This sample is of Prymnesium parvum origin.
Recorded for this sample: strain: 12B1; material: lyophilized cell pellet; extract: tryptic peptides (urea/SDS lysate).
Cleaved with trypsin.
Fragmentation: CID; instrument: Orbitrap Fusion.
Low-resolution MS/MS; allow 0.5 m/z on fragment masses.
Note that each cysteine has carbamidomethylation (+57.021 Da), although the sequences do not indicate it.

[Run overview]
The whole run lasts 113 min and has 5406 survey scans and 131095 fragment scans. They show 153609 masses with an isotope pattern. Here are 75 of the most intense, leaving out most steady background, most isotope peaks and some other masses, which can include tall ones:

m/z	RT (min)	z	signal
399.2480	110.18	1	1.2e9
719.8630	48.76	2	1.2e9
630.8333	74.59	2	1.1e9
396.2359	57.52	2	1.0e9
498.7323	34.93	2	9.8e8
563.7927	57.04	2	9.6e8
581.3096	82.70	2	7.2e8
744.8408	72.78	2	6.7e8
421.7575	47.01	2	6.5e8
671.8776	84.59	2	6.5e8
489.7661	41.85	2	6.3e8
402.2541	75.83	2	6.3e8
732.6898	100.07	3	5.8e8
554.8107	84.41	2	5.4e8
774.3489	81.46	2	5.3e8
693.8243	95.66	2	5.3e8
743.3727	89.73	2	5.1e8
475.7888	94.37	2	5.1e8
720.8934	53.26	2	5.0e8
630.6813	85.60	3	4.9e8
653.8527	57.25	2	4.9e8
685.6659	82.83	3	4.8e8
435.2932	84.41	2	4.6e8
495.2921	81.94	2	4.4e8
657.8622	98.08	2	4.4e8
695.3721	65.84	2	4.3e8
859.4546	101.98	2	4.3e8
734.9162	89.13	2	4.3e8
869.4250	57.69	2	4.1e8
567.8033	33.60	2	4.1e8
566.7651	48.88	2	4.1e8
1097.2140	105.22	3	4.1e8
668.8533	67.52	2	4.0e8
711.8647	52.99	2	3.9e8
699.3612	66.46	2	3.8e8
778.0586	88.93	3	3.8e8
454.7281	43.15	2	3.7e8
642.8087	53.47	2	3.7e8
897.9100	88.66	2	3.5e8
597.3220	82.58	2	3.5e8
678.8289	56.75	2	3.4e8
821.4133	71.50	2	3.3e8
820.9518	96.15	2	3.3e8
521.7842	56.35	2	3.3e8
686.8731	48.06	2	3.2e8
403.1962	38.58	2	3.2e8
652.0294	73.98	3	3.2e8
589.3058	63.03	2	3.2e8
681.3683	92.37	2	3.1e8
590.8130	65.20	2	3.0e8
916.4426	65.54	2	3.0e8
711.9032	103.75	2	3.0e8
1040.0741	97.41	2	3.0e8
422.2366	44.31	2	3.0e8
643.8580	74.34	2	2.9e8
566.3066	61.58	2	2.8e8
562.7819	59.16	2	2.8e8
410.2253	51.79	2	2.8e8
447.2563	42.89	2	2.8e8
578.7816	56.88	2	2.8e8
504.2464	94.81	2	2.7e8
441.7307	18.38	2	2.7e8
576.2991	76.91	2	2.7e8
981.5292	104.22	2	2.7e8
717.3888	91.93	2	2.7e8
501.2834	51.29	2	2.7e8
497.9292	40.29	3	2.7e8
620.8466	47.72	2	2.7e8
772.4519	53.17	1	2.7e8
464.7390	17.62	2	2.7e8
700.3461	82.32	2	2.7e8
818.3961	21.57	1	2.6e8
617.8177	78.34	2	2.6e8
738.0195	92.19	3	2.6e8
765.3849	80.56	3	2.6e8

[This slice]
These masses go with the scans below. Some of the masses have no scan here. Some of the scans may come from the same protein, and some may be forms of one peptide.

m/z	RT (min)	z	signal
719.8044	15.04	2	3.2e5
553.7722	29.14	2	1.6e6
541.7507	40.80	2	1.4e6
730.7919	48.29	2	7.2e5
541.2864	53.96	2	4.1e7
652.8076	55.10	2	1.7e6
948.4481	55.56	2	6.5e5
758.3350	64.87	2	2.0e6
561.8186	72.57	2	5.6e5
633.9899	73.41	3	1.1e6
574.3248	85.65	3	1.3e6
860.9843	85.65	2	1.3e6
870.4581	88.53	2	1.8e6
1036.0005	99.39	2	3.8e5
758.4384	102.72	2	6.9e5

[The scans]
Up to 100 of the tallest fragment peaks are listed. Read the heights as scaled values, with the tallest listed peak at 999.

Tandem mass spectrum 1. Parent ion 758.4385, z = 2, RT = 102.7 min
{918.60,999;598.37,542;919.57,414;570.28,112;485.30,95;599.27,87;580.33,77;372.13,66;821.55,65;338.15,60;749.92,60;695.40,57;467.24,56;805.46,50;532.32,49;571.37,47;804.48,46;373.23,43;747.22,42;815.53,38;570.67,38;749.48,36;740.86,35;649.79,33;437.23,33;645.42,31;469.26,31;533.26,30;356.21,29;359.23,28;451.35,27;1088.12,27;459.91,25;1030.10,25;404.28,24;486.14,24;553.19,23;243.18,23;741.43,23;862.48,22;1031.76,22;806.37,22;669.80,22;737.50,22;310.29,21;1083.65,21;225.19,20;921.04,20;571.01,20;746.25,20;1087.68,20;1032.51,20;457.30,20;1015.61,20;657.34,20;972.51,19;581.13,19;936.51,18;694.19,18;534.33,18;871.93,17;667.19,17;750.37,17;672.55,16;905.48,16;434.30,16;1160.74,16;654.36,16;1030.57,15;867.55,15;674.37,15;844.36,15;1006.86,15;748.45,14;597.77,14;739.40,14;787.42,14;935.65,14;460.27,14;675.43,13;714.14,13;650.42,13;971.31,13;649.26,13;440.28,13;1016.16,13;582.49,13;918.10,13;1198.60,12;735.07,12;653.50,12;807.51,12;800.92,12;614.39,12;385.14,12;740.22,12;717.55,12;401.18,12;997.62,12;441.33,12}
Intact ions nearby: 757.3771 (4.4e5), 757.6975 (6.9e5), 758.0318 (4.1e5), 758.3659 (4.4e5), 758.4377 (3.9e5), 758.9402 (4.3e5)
What each peak is: 821.55: y7, 918.60: y8, 459.91: y8 2+, 1031.76: y9, 645.42: y11 2+, 356.21: b3, 485.30: b4, 598.37: b5, 695.40: b6, 804.48: y7-NH3, 338.15: b3-H2O, 467.24: b4-H2O, 580.33: b5-H2O, 570.28: a5, 749.48: precursor-H2O 2+, 486.14: b4 iso1, 599.27: b5 iso1, 919.57: y8 iso1
Putative peptide: LLEELPPPPELLR (firm, 99%)
Protein: Vacuolar protein sorting-associated protein 51 homolog (AB1Y20_016663, A0AB34IBC8)

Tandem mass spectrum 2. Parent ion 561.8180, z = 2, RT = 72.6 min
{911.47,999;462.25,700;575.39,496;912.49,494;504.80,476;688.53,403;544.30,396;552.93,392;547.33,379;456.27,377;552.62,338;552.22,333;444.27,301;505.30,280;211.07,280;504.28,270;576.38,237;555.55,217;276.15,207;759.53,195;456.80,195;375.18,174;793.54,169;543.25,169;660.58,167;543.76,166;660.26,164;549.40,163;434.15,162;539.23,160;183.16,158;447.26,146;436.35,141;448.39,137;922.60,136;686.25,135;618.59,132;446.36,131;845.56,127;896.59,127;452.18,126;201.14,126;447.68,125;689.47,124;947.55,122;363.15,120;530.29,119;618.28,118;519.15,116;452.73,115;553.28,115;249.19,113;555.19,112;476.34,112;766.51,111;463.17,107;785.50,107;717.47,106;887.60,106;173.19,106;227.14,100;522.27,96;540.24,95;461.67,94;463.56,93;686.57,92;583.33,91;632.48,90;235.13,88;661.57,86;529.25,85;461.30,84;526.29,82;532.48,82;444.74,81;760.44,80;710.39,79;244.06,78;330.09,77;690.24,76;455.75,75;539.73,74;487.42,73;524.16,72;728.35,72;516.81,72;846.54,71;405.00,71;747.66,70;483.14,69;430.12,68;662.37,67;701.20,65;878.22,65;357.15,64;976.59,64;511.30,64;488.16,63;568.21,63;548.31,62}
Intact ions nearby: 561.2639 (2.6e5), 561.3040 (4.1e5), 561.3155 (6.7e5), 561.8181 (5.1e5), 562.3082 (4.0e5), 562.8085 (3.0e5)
What each peak is: 276.15: y2, 375.18: y3, 462.25: y4, 575.39: y5, 688.53: y6, 759.53: y7, 887.60: y8, 444.27: y8 2+, 235.13: b2, 363.15: b3, 434.15: b4, 547.33: b5, 660.58: b6, 947.55: b9, 357.15: y3-H2O, 529.25: b5-H2O, 530.29: b5-NH3, 552.62: precursor-H2O 2+, 463.17: y4 iso1, 548.31: b5 iso1, 576.38: y5 iso1, 661.57: b6 iso1, 689.47: y6 iso1, 760.44: y7 iso1
Putative peptide: FSQALLSVTR selected as M+1 (firm, 99%)
Protein: Protein glutaminase domain-containing protein (AB1Y20_009685, A0AB34K5Y3)

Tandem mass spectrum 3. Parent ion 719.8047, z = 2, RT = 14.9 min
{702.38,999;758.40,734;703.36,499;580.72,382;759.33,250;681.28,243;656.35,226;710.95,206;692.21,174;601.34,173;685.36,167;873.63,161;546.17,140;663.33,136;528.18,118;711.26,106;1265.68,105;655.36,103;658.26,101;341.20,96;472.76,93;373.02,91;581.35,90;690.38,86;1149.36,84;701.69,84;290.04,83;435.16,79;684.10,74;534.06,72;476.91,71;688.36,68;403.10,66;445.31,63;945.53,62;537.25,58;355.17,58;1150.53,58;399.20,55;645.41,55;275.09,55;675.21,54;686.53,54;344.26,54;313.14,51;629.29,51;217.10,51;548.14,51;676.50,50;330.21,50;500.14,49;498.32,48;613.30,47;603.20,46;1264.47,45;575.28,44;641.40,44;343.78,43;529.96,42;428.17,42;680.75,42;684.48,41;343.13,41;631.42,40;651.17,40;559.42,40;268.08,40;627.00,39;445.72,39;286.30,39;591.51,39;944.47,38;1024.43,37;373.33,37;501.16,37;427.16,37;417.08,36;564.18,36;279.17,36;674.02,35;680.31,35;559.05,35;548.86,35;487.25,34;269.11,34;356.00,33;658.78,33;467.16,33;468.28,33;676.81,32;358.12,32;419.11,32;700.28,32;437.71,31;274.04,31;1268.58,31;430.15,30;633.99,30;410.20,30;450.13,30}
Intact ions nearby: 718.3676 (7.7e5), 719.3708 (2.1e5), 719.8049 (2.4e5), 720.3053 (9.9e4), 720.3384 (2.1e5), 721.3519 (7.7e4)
What each peak is: 290.04: y2, 419.11: y3, 758.40: y6, 873.63: y7, 944.47: y8, 472.76: y8 2+, 580.72: y10 2+, 279.17: b2, 681.28: b6, 1149.36: b10, 1264.47: b11, 548.14: b5-H2O, 663.33: b6-H2O, 467.16: a4, 710.95: precursor-H2O 2+, 759.33: y6 iso1, 1150.53: b10 iso1
Putative peptide: YDSEADPNKEDR (good, 95%)
Protein: Mitochondrial import inner membrane translocase subunit TIM50 (AB1Y20_012849, A0AB34ILT3)

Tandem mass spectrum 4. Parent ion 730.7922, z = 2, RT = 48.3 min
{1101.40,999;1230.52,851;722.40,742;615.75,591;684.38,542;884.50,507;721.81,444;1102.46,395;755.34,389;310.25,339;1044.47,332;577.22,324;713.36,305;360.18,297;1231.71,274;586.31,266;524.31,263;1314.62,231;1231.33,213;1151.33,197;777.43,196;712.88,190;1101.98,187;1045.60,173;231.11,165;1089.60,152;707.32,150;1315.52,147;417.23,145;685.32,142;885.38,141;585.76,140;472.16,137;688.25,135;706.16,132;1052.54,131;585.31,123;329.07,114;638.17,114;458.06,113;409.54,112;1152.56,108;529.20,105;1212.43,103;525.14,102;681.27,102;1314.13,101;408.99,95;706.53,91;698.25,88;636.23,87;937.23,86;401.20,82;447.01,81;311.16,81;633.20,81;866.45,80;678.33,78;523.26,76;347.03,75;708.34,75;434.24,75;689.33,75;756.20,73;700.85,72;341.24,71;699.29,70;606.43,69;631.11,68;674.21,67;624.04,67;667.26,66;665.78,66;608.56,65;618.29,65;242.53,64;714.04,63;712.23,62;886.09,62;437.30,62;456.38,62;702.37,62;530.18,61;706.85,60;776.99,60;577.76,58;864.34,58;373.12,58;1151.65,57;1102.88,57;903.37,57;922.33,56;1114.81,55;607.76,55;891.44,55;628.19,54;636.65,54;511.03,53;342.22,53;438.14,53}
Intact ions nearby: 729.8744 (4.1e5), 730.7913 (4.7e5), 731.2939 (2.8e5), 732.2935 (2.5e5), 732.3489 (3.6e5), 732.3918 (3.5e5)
What each peak is: 310.25: y2, 524.31: y4, 684.38: y5, 755.34: y6, 884.50: y7, 1044.47: y8, 1101.40: y9, 1230.52: y10, 615.75: y10 2+, 231.11: b2, 360.18: b3, 417.23: b4, 577.22: b5, 706.16: b6, 777.43: b7, 937.23: b8, 1151.33: b10, 1314.62: b11, 667.26: y5-NH3, 866.45: y7-H2O, 688.25: b6-H2O, 678.33: a6, 721.81: precursor-H2O 2+, 525.14: y4 iso1, 685.32: y5 iso1, 689.33: b6-H2O iso1, 756.20: y6 iso1, 885.38: y7 iso1, 1045.60: y8 iso1, 1231.33: y10 iso1, 1315.52: b11 iso1
Putative peptide: MVEGCEACDVYK (firm, 99%)
Protein: Coenzyme Q-binding protein COQ10 START domain-containing protein (AB1Y20_002968, A0AB34JAU7)

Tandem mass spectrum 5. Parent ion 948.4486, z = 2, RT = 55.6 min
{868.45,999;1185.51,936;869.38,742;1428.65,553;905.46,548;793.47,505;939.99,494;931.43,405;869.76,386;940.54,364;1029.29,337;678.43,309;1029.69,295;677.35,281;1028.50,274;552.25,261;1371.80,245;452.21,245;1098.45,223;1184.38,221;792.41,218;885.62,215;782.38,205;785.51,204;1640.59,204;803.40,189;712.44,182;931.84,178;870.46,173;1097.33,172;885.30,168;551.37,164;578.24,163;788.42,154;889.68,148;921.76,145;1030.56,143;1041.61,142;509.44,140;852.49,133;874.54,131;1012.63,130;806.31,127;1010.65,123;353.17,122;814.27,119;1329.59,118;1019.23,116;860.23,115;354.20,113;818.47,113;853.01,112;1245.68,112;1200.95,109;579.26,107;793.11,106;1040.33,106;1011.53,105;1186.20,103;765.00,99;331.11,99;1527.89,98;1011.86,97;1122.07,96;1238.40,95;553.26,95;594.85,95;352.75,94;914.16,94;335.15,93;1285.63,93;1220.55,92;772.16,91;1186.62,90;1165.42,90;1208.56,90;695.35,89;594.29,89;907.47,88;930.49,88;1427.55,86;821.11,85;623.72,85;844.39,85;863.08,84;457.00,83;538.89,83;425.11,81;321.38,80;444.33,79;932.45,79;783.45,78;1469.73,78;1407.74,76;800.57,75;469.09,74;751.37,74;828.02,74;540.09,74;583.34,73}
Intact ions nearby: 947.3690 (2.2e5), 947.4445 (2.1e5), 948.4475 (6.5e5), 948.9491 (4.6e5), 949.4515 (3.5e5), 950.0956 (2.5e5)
What each peak is: 335.15: y3, 551.37: y5, 868.45: y8, 1040.33: y10, 1097.33: y11, 1184.38: y12, 1427.55: y15, 469.09: b4, 712.44: b7, 1028.50: b11, 353.17: b3-NH3, 452.21: b4-NH3, 695.35: b7-NH3, 782.38: b8-NH3, 783.45: b8-NH3 iso1
Putative peptide: QQLVGSVSGGDPGYSETSK (good, 90%)
Protein: Saccharopine dehydrogenase NADP binding domain-containing protein (AB1Y20_007871, A0AB34IUZ6)

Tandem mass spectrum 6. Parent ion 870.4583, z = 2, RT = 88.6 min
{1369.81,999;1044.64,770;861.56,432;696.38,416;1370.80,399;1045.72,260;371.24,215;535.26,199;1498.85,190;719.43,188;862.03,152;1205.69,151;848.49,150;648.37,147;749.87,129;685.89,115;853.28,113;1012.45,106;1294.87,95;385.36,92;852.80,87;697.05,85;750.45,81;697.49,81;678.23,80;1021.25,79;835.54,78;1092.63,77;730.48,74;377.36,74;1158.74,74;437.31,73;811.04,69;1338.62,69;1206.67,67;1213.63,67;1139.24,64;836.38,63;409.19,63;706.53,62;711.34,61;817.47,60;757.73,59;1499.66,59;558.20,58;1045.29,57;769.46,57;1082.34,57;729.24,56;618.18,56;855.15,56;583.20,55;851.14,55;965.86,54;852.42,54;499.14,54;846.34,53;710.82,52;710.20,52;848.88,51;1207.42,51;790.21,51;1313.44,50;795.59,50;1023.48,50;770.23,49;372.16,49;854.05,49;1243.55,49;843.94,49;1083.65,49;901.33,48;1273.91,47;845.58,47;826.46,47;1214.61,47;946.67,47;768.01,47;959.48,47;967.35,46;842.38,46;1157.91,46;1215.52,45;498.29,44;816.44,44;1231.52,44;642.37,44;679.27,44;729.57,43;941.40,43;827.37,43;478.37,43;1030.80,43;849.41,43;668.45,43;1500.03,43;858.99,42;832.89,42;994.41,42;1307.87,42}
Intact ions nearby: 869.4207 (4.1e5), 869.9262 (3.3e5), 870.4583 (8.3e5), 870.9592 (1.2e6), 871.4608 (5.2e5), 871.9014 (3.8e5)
What each peak is: 377.36: y3, 478.37: y4, 535.26: y5, 648.37: y6, 719.43: y7, 848.49: y8, 1044.64: y10, 1369.81: y13, 1498.85: y14, 749.87: y14 2+, 371.24: b3, 696.38: b6, 1092.63: b10, 1205.69: b11, 668.45: a6, 861.56: precursor-H2O 2+, 372.16: b3 iso1, 1206.67: b11 iso1, 1370.80: y13 iso1, 1499.66: y14 iso1
Putative peptide: LQEPDLPVEALGTTTR (firm, 99%)
Protein: Vacuolar protein sorting-associated protein 51 homolog (AB1Y20_016663, A0AB34IBC8)

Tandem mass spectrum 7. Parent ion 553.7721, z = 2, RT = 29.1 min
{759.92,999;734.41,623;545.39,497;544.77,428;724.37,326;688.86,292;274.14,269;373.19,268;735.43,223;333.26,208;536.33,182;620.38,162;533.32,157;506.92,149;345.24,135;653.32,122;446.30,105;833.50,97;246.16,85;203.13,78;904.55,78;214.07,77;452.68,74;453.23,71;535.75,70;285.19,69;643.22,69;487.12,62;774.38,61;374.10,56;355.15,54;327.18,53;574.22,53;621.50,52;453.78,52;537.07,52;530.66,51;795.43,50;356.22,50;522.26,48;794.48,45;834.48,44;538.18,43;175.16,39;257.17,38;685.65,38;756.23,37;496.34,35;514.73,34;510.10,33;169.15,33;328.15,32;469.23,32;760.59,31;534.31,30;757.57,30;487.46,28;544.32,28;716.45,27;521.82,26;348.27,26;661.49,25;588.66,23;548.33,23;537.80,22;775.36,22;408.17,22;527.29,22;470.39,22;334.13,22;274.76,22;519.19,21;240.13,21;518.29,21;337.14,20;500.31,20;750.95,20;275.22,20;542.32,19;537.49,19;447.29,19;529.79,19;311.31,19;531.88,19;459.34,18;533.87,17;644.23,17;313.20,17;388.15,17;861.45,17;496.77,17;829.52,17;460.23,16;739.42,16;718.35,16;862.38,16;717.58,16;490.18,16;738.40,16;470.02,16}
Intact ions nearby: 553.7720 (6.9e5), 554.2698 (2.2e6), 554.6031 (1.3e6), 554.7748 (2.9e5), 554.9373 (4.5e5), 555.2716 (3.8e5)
What each peak is: 333.26: y3, 446.30: y4, 533.32: y5, 620.38: y6, 734.41: y7, 833.50: y8, 904.55: y9, 203.13: b2, 274.14: b3, 373.19: b4, 574.22: b6, 774.38: b8, 861.45: b9, 716.45: y7-H2O, 355.15: b4-H2O, 469.23: b5-H2O, 643.22: b7-H2O, 345.24: a4, 246.16: y2 or a3, 544.77: precursor-H2O 2+, 374.10: b4 iso1, 447.29: y4 iso1, 621.50: y6 iso1, 717.58: y7-H2O iso1, 735.43: y7 iso1, 775.36: b8 iso1, 834.48: y8 iso1
Putative peptide: SDAVNSSLSAR (firm, 99%)
Protein: Vacuolar protein sorting-associated protein 51 homolog (AB1Y20_016663, A0AB34IBC8)

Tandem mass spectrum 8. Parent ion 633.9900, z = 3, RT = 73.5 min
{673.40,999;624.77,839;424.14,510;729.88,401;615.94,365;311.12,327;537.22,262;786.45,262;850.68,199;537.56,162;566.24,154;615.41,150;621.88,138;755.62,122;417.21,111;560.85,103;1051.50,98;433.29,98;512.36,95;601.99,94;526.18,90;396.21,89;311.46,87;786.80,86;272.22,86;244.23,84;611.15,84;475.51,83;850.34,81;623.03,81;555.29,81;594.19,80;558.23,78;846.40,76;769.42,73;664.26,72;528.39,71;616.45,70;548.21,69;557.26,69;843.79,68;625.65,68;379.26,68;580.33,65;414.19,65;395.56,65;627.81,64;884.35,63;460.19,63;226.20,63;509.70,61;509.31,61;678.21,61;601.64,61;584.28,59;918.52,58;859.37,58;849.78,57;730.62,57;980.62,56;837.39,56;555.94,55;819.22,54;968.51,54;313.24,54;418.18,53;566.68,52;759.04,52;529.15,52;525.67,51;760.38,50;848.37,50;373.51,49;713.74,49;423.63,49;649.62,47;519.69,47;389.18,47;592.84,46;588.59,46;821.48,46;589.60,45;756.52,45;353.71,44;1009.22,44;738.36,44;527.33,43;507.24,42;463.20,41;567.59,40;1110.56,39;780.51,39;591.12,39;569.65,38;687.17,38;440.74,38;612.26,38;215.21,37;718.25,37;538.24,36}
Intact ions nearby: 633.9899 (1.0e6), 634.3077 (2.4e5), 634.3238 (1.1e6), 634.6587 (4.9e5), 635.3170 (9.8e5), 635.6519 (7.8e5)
What each peak is: 846.40: y8, 566.24: y10 2+, 615.94: y11 2+, 673.40: y12 2+, 729.88: y13 2+, 786.45: y14 2+, 850.68: y15 2+, 555.29: b5, 769.42: b7, 311.12: b3-H2O, 537.22: b5-H2O, 624.77: b11-H2O 2+, 424.14: y8 2+ or b4-H2O
Putative peptide: EAQLLDVREPDETSLGK (firm, 99%)
Protein: Rhodanese domain-containing protein (AB1Y20_021850, A0AB34JML2)

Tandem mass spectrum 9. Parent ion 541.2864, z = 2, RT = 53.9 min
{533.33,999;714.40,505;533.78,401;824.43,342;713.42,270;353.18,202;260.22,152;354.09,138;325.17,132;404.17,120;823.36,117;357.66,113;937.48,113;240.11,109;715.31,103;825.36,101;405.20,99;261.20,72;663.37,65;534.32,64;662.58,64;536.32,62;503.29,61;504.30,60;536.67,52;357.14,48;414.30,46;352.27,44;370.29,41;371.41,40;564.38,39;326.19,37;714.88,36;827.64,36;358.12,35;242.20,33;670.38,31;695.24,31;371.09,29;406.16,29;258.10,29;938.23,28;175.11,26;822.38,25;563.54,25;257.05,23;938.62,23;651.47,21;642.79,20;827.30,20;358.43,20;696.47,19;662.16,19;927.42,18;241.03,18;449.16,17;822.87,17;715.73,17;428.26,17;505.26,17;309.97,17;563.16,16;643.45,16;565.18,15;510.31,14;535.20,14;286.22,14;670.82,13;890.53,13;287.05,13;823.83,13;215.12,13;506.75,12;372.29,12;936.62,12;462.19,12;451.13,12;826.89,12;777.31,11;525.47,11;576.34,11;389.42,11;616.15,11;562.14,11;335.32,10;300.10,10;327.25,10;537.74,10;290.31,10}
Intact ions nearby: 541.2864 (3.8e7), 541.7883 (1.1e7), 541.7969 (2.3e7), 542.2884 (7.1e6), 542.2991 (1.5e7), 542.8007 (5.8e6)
What each peak is: nothing assigned
Putative peptide: no confident match

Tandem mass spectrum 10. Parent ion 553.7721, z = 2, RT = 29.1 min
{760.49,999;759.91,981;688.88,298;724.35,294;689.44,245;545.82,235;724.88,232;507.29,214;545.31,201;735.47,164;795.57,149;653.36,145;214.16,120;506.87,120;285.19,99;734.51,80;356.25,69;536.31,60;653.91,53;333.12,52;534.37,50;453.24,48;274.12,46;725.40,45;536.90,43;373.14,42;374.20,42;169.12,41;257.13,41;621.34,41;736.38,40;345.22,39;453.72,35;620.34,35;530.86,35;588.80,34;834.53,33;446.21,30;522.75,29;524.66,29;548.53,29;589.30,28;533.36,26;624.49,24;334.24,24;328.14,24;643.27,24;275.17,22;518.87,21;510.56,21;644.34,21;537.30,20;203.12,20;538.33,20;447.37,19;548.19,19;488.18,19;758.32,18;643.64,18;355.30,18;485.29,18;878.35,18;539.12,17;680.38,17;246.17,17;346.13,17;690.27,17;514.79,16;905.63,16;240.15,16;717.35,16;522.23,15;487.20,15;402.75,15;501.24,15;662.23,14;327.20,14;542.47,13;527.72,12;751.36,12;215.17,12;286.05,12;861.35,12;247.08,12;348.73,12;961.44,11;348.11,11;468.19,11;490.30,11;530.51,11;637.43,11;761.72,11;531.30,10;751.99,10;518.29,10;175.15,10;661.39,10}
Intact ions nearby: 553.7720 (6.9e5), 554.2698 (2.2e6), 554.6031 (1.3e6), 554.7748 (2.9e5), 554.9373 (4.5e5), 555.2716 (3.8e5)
Same precursor as scan 7 and at about the same time. The peaks in common include that scan's b3, b4, y3, y4, y5, y6 and y7.
What each peak is: 333.12: y3, 446.21: y4, 533.36: y5, 620.34: y6, 734.51: y7, 274.12: b3, 373.14: b4, 643.27: b7-H2O, 345.22: a4
Putative peptide: SDAVNSSLSAR (good, 90%)
Protein: Vacuolar protein sorting-associated protein 51 homolog (AB1Y20_016663, A0AB34IBC8)

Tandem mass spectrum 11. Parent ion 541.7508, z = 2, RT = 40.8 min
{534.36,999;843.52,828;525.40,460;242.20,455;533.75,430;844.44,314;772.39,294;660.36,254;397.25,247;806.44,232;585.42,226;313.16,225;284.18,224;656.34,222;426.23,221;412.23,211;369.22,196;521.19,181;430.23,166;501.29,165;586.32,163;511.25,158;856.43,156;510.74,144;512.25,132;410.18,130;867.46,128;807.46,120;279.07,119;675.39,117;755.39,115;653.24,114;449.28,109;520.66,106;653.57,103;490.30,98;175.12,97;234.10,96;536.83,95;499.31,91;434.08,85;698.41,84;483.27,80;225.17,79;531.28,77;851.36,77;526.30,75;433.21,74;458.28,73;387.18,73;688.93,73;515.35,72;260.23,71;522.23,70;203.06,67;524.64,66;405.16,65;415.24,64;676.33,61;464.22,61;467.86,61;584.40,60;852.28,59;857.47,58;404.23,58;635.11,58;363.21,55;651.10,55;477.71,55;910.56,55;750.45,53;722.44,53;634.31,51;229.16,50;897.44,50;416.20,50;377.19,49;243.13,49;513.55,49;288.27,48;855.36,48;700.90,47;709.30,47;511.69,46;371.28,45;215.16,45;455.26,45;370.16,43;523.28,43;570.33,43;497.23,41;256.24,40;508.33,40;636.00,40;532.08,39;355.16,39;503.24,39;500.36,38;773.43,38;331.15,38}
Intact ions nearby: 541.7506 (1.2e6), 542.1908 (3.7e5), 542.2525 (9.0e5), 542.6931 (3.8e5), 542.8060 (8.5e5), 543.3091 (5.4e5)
What each peak is: nothing assigned
Putative peptide: unknown

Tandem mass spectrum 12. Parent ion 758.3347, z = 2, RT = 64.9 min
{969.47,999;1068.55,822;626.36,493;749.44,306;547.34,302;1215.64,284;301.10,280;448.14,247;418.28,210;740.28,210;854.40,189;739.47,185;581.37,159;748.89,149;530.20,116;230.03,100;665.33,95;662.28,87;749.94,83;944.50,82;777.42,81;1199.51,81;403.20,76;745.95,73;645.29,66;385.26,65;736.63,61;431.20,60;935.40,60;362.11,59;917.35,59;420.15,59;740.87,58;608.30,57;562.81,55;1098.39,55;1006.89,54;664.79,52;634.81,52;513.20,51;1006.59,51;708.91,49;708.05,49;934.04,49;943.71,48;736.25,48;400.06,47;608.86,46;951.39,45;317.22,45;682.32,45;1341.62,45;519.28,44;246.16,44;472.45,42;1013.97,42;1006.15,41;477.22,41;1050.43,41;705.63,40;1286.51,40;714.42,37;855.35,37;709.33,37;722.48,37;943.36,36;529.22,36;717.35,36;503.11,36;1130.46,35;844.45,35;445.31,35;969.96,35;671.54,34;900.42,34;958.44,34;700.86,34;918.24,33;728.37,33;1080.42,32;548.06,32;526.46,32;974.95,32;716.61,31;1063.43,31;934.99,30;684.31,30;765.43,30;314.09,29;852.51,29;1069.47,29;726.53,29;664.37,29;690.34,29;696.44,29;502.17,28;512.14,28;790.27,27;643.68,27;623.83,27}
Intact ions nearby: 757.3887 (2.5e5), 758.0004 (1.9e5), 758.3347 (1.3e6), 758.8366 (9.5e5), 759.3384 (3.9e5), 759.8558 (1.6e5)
What each peak is: 246.16: y2, 317.22: y3, 418.28: y4, 581.37: y5, 682.32: y6, 739.47: y7, 854.40: y8, 969.47: y9, 1068.55: y10, 1215.64: y11, 230.03: b2, 301.10: b3, 448.14: b4, 547.34: b5, 662.28: b6, 777.42: b7, 935.40: b9, 1098.39: b10, 1199.51: b11, 1341.62: b13, 664.37: y6-H2O, 665.33: y6-NH3, 431.20: b4-NH3, 529.22: b5-H2O, 530.20: b5-NH3, 645.29: b6-NH3, 917.35: b9-H2O, 1080.42: b10-H2O, 420.15: a4, 519.28: a5, 749.44: precursor-H2O 2+, 855.35: y8 iso1, 918.24: b9-H2O iso1, 1069.47: y10 iso1
Putative peptide: DNAFVDDGTYTAAR (firm, 99%)
Protein: Phosphomannomutase (AB1Y20_013699, A0AB34IIJ7)

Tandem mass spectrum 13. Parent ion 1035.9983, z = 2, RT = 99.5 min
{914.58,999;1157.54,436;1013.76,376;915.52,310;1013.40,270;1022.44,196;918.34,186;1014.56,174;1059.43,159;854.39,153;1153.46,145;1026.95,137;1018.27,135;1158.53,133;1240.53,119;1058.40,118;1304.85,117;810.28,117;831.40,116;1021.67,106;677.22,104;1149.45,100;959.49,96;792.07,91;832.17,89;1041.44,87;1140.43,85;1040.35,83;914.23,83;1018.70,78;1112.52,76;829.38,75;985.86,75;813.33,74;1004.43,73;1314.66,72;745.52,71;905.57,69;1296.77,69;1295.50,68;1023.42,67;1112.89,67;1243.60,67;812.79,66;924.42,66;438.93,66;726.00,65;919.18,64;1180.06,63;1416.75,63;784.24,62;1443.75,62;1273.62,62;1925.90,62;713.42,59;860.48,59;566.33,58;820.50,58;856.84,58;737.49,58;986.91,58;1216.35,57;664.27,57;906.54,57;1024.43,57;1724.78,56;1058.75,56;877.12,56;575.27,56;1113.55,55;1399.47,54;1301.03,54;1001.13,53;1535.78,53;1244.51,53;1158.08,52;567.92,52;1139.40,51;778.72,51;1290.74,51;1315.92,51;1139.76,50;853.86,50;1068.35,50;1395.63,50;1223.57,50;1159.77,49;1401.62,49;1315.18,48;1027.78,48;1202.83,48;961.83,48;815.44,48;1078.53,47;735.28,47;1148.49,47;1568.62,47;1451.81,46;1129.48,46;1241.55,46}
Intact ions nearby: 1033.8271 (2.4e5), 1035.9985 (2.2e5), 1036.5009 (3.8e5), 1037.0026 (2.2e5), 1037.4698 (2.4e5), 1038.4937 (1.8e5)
What each peak is: 914.58: y8, 1013.76: y9, 1243.60: y11, 1314.66: y12, 1443.75: y13, 854.39: y15 2+, 959.49: b8, 1058.40: b9, 1157.54: b10, 1724.78: b15, 1296.77: y12-H2O, 810.28: b7-H2O, 1040.35: b9-H2O, 1026.95: precursor-H2O 2+, 915.52: y8 iso1, 1014.56: y9 iso1, 1244.51: y11 iso1
Putative peptide: DFTYTEAMVVPTQQLAEK (good, 90%)
Protein: Saccharopine dehydrogenase NADP binding domain-containing protein (AB1Y20_007871, A0AB34IUZ6)

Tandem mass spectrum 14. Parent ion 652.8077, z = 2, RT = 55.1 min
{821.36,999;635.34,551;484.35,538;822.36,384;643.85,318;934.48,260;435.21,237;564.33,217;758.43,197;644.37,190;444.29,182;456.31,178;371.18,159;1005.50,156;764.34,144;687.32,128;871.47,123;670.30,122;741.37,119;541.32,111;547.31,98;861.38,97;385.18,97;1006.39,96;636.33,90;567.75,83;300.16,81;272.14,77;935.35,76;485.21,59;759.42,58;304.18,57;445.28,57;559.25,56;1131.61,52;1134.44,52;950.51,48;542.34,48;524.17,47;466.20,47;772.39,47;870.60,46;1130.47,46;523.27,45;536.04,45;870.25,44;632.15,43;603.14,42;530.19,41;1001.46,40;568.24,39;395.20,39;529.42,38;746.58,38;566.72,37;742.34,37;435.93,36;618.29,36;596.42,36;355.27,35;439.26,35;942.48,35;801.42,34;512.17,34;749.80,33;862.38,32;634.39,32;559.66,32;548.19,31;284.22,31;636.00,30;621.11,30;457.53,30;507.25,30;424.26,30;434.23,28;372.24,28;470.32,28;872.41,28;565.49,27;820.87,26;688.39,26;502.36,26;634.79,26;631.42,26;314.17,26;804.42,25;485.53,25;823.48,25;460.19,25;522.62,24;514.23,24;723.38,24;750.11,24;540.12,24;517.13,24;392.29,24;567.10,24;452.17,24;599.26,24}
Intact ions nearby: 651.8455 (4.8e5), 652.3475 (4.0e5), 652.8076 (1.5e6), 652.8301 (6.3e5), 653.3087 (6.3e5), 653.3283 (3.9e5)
What each peak is: 304.18: y2, 435.21: y3, 564.33: y4, 635.34: y5, 764.34: y6, 821.36: y7, 934.48: y8, 1005.50: y9, 1134.44: y10, 567.75: y10 2+, 300.16: b3, 371.18: b4, 484.35: b5, 541.32: b6, 670.30: b7, 741.37: b8, 1001.46: b10, 1130.47: b11, 547.31: y4-NH3, 618.29: y5-NH3, 466.20: b5-H2O, 523.27: b6-H2O, 723.38: b8-H2O, 272.14: a3, 456.31: a5, 643.85: precursor-H2O 2+, 372.24: b4 iso1, 485.21: b5 iso1, 542.34: b6 iso1, 548.19: y4-NH3 iso1, 565.49: y4 iso1, 742.34: b8 iso1, 822.36: y7 iso1, 935.35: y8 iso1, 1006.39: y9 iso1
Putative peptide: VAEALGEAEMER (firm, 99%)
Protein: Vacuolar protein sorting-associated protein 51 homolog (AB1Y20_016663, A0AB34IBC8)

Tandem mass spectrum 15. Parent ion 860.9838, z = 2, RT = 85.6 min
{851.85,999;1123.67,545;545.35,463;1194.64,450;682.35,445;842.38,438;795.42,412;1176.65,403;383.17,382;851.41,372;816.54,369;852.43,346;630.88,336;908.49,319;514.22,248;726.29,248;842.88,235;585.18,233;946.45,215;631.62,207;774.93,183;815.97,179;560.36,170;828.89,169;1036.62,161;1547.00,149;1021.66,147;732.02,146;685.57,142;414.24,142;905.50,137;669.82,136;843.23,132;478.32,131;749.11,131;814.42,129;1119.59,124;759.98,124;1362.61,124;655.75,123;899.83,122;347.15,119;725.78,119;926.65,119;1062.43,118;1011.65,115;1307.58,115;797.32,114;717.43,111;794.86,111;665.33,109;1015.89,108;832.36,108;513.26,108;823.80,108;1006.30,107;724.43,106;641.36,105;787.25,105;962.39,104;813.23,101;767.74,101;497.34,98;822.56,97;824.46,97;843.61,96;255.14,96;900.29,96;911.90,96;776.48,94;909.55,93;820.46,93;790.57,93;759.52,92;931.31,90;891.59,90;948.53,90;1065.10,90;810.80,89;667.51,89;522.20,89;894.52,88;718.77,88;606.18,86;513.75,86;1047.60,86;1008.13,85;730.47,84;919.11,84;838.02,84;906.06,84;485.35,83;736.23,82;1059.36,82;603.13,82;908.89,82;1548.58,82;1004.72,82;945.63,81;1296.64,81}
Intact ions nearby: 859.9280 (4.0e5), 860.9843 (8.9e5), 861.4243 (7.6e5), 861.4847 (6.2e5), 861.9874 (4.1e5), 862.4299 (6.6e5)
What each peak is: 545.35: y5, 682.35: y6, 795.42: y7, 908.49: y8, 1036.62: y9, 1123.67: y10, 1194.64: y11, 1307.58: y12, 774.93: y14 2+, 414.24: b4, 926.65: b9, 1176.65: b11, 665.33: y6-NH3, 1021.66: b10-H2O, 851.85: precursor-H2O 2+
Putative peptide: ATQLLASQILHGEALR (firm, 99%)
Protein: Vacuolar protein sorting-associated protein 51 homolog (AB1Y20_016663, A0AB34IBC8)

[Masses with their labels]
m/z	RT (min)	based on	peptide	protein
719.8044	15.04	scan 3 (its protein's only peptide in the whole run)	YDSEADPNKEDR	Mitochondrial import inner membrane translocase subunit TIM50 (A0AB34ILT3) (rests on one peptide)
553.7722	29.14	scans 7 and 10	SDAVNSSLSAR	Vacuolar protein sorting-associated protein 51 homolog (A0AB34IBC8)
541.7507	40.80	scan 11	unknown	-
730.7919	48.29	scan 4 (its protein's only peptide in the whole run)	MVEGCEACDVYK	Coenzyme Q-binding protein COQ10 START domain-containing protein (A0AB34JAU7) (rests on one peptide)
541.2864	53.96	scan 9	unknown	-
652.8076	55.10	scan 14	VAEALGEAEMER	Vacuolar protein sorting-associated protein 51 homolog (A0AB34IBC8)
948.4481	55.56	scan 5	QQLVGSVSGGDPGYSETSK	Saccharopine dehydrogenase NADP binding domain-containing protein (A0AB34IUZ6)
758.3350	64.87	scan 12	DNAFVDDGTYTAAR	Phosphomannomutase (A0AB34IIJ7)
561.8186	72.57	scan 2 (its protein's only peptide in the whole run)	FSQALLSVTR selected as M+1	Protein glutaminase domain-containing protein (A0AB34K5Y3) (rests on one peptide)
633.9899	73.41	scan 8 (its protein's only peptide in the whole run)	EAQLLDVREPDETSLGK	Rhodanese domain-containing protein (A0AB34JML2) (rests on one peptide)
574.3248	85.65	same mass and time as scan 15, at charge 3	ATQLLASQILHGEALR	Vacuolar protein sorting-associated protein 51 homolog (A0AB34IBC8)
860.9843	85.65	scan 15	ATQLLASQILHGEALR	Vacuolar protein sorting-associated protein 51 homolog (A0AB34IBC8)
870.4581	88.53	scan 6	LQEPDLPVEALGTTTR	Vacuolar protein sorting-associated protein 51 homolog (A0AB34IBC8)
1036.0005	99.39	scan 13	DFTYTEAMVVPTQQLAEK	Saccharopine dehydrogenase NADP binding domain-containing protein (A0AB34IUZ6)
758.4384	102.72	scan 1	LLEELPPPPELLR	Vacuolar protein sorting-associated protein 51 homolog (A0AB34IBC8)

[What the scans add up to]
- Scans 1, 6, 7, 10, 14 and 15: 5 peptides of Vacuolar protein sorting-associated protein 51 homolog (AB1Y20_016663, A0AB34IBC8). These scans cover residues 115-125, 206-221, 358-370, 398-409 and 598-613 of its 763 residues.
- Scans 5 and 13: 2 peptides of Saccharopine dehydrogenase NADP binding domain-containing protein (AB1Y20_007871, A0AB34IUZ6). These scans cover residues 267-284 and 336-354 of its 414 residues.